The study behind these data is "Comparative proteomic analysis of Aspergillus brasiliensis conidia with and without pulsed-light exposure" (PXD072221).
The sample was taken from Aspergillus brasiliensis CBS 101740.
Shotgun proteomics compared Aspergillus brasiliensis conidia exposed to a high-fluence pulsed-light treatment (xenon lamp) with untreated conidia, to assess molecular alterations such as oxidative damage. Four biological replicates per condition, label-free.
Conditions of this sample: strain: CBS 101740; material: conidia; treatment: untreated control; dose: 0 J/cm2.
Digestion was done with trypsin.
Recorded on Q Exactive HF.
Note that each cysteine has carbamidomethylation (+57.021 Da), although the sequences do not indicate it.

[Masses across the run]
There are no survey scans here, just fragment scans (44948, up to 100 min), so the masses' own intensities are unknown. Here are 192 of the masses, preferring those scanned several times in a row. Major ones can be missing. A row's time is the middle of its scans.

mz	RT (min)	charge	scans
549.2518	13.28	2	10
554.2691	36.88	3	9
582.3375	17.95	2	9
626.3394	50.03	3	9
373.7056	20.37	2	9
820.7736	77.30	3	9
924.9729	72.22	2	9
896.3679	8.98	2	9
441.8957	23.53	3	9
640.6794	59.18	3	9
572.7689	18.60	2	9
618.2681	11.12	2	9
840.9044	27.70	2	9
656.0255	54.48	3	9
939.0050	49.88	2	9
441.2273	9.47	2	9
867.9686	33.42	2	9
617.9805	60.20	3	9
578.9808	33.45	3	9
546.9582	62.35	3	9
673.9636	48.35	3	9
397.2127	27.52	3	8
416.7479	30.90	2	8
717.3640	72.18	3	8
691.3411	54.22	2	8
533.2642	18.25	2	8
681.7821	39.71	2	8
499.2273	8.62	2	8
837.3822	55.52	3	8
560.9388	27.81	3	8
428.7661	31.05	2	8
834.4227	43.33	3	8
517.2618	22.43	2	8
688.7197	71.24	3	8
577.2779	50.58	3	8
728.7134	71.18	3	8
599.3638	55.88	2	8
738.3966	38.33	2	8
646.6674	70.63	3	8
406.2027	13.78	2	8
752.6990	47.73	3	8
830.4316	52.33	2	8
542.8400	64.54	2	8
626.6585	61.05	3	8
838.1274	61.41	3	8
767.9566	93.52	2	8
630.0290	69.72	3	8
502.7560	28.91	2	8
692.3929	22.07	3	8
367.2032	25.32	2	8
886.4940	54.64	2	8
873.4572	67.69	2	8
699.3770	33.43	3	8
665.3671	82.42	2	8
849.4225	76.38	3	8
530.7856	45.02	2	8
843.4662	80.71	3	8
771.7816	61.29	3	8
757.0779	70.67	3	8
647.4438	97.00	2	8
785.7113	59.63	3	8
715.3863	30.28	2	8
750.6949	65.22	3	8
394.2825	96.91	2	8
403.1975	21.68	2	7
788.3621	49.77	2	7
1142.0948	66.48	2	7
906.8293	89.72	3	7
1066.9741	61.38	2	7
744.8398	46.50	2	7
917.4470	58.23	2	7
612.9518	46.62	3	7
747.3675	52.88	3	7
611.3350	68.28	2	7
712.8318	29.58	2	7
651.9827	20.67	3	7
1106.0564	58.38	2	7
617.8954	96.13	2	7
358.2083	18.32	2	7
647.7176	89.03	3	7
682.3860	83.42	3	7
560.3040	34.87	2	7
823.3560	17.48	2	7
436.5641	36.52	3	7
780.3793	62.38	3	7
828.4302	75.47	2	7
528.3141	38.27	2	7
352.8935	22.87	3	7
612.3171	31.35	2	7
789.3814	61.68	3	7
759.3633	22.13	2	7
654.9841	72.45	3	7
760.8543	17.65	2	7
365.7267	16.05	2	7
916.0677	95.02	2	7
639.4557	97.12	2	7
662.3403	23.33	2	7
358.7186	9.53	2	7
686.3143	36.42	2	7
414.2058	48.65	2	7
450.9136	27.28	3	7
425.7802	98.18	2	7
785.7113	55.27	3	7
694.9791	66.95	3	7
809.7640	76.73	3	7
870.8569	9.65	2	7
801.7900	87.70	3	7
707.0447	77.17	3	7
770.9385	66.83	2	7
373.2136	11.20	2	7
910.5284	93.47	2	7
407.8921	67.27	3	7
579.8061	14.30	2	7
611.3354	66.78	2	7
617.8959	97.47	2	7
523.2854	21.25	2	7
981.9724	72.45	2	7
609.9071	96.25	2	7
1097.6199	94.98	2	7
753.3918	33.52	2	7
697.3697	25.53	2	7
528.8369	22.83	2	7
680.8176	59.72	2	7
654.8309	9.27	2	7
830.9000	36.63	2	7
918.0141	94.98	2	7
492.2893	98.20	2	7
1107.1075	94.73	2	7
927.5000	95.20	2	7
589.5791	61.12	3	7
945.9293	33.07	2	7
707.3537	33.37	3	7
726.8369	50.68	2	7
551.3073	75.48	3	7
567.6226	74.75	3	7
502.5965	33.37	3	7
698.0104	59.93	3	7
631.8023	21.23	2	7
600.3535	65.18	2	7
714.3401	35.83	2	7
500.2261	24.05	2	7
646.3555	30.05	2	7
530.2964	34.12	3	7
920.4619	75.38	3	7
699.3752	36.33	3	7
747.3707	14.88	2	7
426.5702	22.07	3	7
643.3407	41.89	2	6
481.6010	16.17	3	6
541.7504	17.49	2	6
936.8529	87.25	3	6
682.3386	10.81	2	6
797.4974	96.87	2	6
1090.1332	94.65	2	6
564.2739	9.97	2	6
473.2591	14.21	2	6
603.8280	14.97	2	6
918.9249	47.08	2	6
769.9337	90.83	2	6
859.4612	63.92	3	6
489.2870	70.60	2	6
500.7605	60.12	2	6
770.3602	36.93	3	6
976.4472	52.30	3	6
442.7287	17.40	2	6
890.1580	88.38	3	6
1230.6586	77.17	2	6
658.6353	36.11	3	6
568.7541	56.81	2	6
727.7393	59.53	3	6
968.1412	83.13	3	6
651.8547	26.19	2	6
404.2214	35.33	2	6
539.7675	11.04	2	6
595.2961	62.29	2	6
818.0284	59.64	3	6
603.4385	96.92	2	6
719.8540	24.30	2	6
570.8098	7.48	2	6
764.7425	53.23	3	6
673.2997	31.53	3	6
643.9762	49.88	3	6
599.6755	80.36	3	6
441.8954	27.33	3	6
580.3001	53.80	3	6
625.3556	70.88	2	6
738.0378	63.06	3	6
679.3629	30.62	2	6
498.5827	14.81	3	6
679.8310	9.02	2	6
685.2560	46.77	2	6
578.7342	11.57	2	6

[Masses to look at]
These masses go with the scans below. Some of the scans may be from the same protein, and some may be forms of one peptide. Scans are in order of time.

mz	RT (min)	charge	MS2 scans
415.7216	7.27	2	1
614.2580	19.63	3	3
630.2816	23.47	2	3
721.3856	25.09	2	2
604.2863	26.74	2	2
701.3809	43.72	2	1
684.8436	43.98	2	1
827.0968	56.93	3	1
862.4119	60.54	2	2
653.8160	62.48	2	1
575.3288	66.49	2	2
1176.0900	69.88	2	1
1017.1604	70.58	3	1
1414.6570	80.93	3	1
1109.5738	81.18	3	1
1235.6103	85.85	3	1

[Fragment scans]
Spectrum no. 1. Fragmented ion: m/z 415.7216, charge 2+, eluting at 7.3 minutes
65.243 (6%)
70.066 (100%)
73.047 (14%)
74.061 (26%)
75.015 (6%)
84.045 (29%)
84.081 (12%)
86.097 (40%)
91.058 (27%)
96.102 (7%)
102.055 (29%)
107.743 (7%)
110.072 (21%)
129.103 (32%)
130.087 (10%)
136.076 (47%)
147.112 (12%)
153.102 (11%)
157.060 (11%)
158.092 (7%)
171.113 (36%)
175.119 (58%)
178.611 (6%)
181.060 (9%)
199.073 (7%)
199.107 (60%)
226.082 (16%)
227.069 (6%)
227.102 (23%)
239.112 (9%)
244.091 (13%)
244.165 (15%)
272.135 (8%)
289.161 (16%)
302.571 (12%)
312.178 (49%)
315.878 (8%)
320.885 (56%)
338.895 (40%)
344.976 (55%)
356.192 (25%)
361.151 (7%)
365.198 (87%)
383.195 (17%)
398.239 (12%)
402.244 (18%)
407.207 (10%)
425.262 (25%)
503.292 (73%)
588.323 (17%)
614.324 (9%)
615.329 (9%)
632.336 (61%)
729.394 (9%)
Proposed peptide: TPETINR
Assignment confidence: secure, 99%
Labelled peaks:
70.066  immonium P
74.061  a1
84.045  immonium E-H2O
86.097  immonium L/I
102.055  immonium E
158.092  y1-NH3
171.113  a2
175.119  y1
199.107  b2
227.102  int PE
272.135  y2-NH3
289.161  y2
356.192  y6-H2O²⁺
365.198  y6²⁺
402.244  y3
407.207  parent-NH3²⁺
503.292  y4
614.324  y5-H2O
632.336  y5
729.394  y6

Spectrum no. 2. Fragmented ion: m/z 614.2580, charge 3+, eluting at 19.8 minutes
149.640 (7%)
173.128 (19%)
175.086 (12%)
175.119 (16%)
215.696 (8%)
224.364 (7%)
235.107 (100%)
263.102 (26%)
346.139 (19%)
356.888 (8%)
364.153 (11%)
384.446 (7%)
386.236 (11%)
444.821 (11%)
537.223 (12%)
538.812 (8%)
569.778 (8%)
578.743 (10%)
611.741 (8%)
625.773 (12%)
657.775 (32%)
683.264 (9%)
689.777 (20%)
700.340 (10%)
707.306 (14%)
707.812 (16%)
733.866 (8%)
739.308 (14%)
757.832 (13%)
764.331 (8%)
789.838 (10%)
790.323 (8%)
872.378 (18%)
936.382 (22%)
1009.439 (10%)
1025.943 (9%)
Proposed peptide: DFTVSAM[Oxidation]HGDM[Oxidation]EQGQR
Assignment confidence: probable, 90%
Labelled peaks:
175.119  y1
235.107  a2
263.102  b2
346.139  b3-H2O
364.153  b3
537.223  y9²⁺
657.775  y12-CH4SO²⁺
689.777  y12²⁺
700.340  y6-CH4SO
739.308  y13²⁺
757.832  y14-CH4SO²⁺
764.331  y6
789.838  y14²⁺
936.382  y8
1009.439  y9-CH4SO

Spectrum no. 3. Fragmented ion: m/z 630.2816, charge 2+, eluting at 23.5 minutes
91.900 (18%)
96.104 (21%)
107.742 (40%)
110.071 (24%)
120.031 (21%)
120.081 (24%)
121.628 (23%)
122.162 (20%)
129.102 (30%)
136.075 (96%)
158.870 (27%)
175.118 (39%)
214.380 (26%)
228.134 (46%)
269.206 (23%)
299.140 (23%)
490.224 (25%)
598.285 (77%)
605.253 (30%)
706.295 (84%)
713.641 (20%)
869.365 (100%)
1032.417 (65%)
Proposed peptide: AGVYYTDDEAR
Assignment confidence: secure, 99%
Labelled peaks:
136.075  immonium Y
175.118  y1
228.134  b3
490.224  y4
605.253  y5
706.295  y6
869.365  y7
1032.417  y8

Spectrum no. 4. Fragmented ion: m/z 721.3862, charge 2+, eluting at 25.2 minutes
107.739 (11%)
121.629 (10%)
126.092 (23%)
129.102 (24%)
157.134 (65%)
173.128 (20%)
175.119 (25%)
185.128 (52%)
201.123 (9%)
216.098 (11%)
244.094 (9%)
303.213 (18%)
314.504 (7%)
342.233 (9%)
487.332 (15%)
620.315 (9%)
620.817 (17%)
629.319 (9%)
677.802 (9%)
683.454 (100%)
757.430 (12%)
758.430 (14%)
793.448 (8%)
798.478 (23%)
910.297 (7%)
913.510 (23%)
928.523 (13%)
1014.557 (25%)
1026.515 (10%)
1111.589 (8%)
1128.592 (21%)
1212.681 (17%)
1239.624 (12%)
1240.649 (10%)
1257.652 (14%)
Proposed peptide: ALENTDDPVAIKR
Assignment confidence: secure, 99%
Labelled peaks:
157.134  a2
175.119  y1
185.128  b2
216.098  int NT
244.094  int EN
303.213  y2
342.233  y6²⁺
487.332  y4
620.315  y11-H2O²⁺
620.817  y11-NH3²⁺
629.319  y11²⁺
683.454  y6
798.478  y7
913.510  y8
1014.557  y9
1111.589  y10-NH3
1128.592  y10
1239.624  y11-H2O
1257.652  y11

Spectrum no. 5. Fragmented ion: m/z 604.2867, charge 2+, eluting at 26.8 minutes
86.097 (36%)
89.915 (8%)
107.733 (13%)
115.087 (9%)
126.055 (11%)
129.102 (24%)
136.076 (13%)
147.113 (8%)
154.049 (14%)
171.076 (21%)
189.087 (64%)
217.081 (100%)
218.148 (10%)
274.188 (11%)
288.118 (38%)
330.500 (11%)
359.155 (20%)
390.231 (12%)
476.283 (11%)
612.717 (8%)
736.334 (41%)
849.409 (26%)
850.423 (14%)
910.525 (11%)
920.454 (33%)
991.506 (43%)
Proposed peptide: DTAQSSREASR
Assignment confidence: uncertain, 60%
Labelled peaks:
189.087  a2
217.081  b2
288.118  b3
920.454  y8
991.506  y9

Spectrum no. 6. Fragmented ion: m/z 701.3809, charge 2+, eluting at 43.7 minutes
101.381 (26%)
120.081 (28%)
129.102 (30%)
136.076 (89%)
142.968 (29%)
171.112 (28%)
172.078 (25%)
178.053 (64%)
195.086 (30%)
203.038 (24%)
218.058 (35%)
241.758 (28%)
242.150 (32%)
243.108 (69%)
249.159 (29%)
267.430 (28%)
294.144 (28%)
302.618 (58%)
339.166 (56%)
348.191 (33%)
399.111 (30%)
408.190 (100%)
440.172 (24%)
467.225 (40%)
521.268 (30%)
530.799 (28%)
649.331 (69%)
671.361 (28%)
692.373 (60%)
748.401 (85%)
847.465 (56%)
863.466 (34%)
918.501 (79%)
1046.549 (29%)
Proposed peptide: QNLQAVVQICTK
Assignment confidence: secure, 99%
Labelled peaks:
129.102  y1-H2O
171.112  int AV
242.150  int LQ
243.108  b2
339.166  b3-NH3
408.190  y3
467.225  b4-NH3
521.268  y4
649.331  y5
692.373  parent-H2O²⁺
748.401  y6
847.465  y7
863.466  b8-H2O
918.501  y8
1046.549  y9

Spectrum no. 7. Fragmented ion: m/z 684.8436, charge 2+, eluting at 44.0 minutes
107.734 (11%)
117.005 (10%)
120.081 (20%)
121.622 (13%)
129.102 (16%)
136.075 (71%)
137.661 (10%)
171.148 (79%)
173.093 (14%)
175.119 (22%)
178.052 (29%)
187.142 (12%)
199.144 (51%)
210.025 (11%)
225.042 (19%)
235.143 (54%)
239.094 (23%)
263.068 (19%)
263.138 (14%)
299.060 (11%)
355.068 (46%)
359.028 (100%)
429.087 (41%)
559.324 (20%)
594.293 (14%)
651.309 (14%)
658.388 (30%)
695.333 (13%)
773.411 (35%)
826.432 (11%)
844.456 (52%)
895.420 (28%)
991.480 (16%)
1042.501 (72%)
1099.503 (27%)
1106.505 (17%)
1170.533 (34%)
Proposed peptide: VVAGFAETGQFDK
Assignment confidence: secure, 99%
Labelled peaks:
120.081  immonium F
129.102  y1-H2O
171.148  a2
199.144  b2
594.293  y5
695.333  y6
895.420  y8
1042.501  y9
1099.503  y10
1170.533  y11
Probably co-isolated: YVDM[Oxidation]ADVEAIAR, charge 2, m/z 684.82; its peaks: y1 175.119, b2 263.138, y6 658.388, y7 773.411, y8 844.456, y9 991.480

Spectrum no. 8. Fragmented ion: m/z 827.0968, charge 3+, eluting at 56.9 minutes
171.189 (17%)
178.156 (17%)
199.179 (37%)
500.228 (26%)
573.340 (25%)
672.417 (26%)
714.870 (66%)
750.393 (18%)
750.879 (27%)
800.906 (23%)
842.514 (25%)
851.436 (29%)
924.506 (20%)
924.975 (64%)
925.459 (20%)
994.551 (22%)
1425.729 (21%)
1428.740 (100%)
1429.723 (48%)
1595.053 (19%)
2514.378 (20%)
Proposed peptide: ISSETIFTTAPDTDSAGLVGVNRK
Assignment confidence: probable, 90%
Labelled peaks:
500.228  b5-H2O
573.340  y5
672.417  y6
714.870  y14²⁺
750.393  y15²⁺
800.906  y16²⁺
842.514  y8
851.436  y17²⁺
924.975  y18²⁺
1428.740  y14

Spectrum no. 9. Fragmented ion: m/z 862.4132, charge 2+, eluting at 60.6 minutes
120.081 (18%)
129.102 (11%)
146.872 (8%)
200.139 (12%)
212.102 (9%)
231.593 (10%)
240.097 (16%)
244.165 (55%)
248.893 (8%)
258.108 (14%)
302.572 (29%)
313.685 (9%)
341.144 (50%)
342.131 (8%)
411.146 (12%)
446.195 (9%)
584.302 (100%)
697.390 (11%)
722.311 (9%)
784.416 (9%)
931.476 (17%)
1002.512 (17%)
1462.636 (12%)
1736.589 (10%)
Proposed peptide: QETSFEAFSIPQDPK
Assignment confidence: secure, 99%
Labelled peaks:
120.081  immonium F
129.102  y1-H2O
240.097  b2-H2O
244.165  y2
258.108  b2
341.144  b3-H2O
342.131  b3-NH3
446.195  b4
584.302  y5
697.390  y6
722.311  b6
784.416  y7
931.476  y8
1002.512  y9
1462.636  b13-H2O

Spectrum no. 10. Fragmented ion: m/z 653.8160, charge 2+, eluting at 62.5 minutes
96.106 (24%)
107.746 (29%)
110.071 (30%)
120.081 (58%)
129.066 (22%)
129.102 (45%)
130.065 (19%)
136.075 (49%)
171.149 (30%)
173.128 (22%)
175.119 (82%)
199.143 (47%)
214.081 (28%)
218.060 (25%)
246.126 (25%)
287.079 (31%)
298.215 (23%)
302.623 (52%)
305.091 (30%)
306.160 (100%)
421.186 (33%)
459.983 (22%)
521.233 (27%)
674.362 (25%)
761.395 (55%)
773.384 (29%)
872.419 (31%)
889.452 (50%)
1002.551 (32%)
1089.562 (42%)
Proposed peptide: GCSLQNLIDMR
Assignment confidence: secure, 99%
Labelled peaks:
175.119  y1
218.060  b2
287.079  b3-H2O
305.091  b3
306.160  y2
421.186  y3
761.395  y6
872.419  y7-NH3
889.452  y7
1002.551  y8
1089.562  y9

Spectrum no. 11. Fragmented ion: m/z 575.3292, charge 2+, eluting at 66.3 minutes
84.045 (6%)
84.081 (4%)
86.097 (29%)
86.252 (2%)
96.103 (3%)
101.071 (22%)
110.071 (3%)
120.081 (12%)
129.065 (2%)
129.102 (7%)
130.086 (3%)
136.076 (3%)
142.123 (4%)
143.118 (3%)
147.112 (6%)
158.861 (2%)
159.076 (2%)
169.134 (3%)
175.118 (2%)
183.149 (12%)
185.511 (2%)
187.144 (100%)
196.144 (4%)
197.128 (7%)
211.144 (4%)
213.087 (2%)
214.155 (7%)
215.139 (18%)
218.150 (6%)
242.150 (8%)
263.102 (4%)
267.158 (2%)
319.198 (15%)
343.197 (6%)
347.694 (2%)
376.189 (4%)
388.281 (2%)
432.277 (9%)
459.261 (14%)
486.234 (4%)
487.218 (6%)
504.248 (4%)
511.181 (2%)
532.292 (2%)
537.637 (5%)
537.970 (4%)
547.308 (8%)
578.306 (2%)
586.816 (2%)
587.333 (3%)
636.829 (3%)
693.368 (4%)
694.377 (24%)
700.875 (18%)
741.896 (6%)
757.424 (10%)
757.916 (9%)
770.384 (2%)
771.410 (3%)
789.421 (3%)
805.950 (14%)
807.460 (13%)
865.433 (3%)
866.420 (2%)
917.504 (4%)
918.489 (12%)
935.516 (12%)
Proposed peptide: TIQIFDLTAK
Assignment confidence: secure, 99%
Labelled peaks:
84.045  immonium Q-NH3
84.081  immonium K-NH3
86.097  immonium L/I
101.071  immonium Q
120.081  immonium F
129.102  y1-H2O
130.086  y1-NH3
147.112  y1
187.144  a2
197.128  b2-H2O
214.155  int IQ-CO
215.139  b2
218.150  y2
242.150  int IQ
263.102  int FD
319.198  y3
343.197  b3
347.694  y6²⁺
376.189  int IFD
432.277  y4
459.261  y8-H2O²⁺
504.248  int QIFD
547.308  y5
694.377  y6
807.460  y7
917.504  y8-H2O
918.489  y8-NH3
935.516  y8

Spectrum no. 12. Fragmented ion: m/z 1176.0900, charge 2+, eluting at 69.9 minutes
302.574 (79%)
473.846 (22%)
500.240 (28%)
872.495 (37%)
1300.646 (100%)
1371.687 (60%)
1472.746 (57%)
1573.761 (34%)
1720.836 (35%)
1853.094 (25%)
Proposed peptide: ISSETIFTTAPDTDSAGLVGVNR
Assignment confidence: probable, 90%
Labelled peaks:
500.240  b5-H2O
872.495  y9
1300.646  y13
1371.687  y14
1472.746  y15
1573.761  y16
1720.836  y17

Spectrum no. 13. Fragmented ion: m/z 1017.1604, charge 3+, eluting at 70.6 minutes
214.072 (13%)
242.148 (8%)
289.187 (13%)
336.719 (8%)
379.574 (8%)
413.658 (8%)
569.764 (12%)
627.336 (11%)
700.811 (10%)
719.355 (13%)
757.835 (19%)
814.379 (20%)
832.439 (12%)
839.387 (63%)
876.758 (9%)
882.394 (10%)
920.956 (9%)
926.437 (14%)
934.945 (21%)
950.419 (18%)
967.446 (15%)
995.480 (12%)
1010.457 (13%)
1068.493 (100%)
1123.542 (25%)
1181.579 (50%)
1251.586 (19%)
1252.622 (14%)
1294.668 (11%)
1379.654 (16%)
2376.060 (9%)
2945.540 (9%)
Proposed peptide: AGLPGADHLYQQQFDNLITQGNYSEAAK
Assignment confidence: probable, 90%
Labelled peaks:
242.148  b3
289.187  y3
719.355  b8
832.439  b9
839.387  y8
926.437  b17-NH3²⁺
934.945  b17²⁺
950.419  y9-NH3
967.446  y9
995.480  b10
1068.493  y10
1123.542  b11
1181.579  y11
1294.668  y12
1379.654  b13

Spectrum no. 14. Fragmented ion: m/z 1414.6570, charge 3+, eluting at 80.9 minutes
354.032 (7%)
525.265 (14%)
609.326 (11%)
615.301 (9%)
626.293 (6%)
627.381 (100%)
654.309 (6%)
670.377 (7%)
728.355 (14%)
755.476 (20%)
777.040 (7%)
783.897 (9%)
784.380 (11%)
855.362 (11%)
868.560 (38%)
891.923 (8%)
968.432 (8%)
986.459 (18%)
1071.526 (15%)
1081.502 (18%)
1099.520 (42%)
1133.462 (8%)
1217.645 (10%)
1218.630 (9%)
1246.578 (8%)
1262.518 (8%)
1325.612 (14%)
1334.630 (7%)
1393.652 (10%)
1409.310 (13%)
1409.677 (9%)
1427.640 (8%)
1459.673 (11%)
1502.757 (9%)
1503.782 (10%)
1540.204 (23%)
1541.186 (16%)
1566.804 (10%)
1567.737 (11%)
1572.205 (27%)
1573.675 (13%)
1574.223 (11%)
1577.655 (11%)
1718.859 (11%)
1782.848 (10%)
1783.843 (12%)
Proposed peptide: [Acetyl]-ASNDKGLEEIPEGQIESNYDEVTDSFDSM[Oxidation]DLKPELLR
Assignment confidence: probable, 90%
Labelled peaks:
525.265  int PEGQI
609.326  y10²⁺
627.381  y5
654.309  b12-H2O²⁺
728.355  b7
755.476  y6
783.897  y13²⁺
868.560  y7
891.923  y15²⁺
968.432  b9-H2O
986.459  b9
1071.526  a10
1081.502  b10-H2O
1099.520  b10
1217.645  y10
1325.612  b12
1566.804  y13
1572.205  y27²⁺
1718.859  y15-CH4SO
1782.848  y15
1783.843  y15 isotope

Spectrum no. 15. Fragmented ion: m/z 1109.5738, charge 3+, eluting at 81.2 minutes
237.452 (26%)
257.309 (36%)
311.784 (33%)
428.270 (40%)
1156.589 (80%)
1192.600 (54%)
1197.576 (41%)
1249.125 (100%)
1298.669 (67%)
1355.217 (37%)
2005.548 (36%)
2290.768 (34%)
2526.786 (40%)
Proposed peptide: LLEM[Oxidation]NLVNAPQVADAILGNEIFTHYDRPR at M+1
Assignment confidence: uncertain, 55%
Labelled peaks:
428.270  y3
1156.589  y20²⁺
1249.125  y22²⁺
1298.669  y23²⁺
1355.217  y24²⁺

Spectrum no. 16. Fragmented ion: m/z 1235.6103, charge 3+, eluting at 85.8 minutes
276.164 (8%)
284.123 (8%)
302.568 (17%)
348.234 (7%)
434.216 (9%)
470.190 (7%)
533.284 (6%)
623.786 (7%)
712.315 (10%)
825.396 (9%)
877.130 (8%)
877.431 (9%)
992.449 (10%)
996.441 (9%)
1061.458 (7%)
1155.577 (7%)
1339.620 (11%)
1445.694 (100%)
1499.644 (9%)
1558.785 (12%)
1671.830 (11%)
Proposed peptide: FTELLNLTNAEIAPASIGFNSCTLESDNFVCVR at M+2
Assignment confidence: uncertain, 50%
Labelled peaks:
434.216  y3
533.284  y4
996.441  y8
1339.620  y11
1499.644  y12

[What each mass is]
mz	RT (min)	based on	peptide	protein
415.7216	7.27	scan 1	TPETINR	Clathrin heavy chain (A0A1L9UI58)
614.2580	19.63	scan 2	DFTVSAM[Oxidation]HGDM[Oxidation]EQGQR	RNA helicase (A0A1L9UVV3)
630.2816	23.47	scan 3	AGVYYTDDEAR	Beta-lactamase-related domain-containing protein (A0A1L9U3N7)
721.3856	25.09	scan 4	ALENTDDPVAIKR	Clathrin heavy chain (A0A1L9UI58)
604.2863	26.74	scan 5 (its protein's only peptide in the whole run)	DTAQSSREASR (uncertain)	Uncharacterized protein (A0A1L9UGB2), if the peptide is right (rests on one peptide)
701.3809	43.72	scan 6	QNLQAVVQICTK	Clathrin heavy chain (A0A1L9UI58)
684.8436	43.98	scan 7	VVAGFAETGQFDK	Clathrin heavy chain (A0A1L9UI58)
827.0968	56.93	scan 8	ISSETIFTTAPDTDSAGLVGVNRK	Clathrin heavy chain (A0A1L9UI58)
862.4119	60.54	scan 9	QETSFEAFSIPQDPK	Beta-lactamase-related domain-containing protein (A0A1L9U3N7)
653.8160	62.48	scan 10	GCSLQNLIDMR	Beta-lactamase-related domain-containing protein (A0A1L9U3N7)
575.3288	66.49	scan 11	TIQIFDLTAK	Clathrin heavy chain (A0A1L9UI58)
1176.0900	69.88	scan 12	ISSETIFTTAPDTDSAGLVGVNR	Clathrin heavy chain (A0A1L9UI58)
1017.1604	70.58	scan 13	AGLPGADHLYQQQFDNLITQGNYSEAAK	Clathrin heavy chain (A0A1L9UI58)
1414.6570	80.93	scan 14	[Acetyl]-ASNDKGLEEIPEGQIESNYDEVTDSFDSM[Oxidation]DLKPELLR	RNA helicase (A0A1L9UVV3)
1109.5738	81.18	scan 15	LLEM[Oxidation]NLVNAPQVADAILGNEIFTHYDRPR at M+1 (uncertain)	Clathrin heavy chain (A0A1L9UI58), if the peptide is right
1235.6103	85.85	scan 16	FTELLNLTNAEIAPASIGFNSCTLESDNFVCVR at M+2 (only a guess)	Clathrin heavy chain (A0A1L9UI58), if the peptide is right

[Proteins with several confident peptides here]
- Scans 1, 4, 6, 7, 8, 11, 12 and 13: 8 peptides of Clathrin heavy chain (ASPBRDRAFT_75887, A0A1L9UI58). These scans cover residues 89-98, 301-324, 358-385, 397-403, 491-503, 630-642 and 681-692 of its 1679 residues. Scans 15 and 16 may belong here too.
- Scans 2 and 14: 2 peptides of RNA helicase (ASPBRDRAFT_378472, A0A1L9UVV3). These scans cover residues 2-38 and 254-269 of its 364 residues.
- Scans 3, 9 and 10: 3 peptides of Beta-lactamase-related domain-containing protein (ASPBRDRAFT_49174, A0A1L9U3N7). These scans cover residues 34-48 and 136-157 of its 380 residues.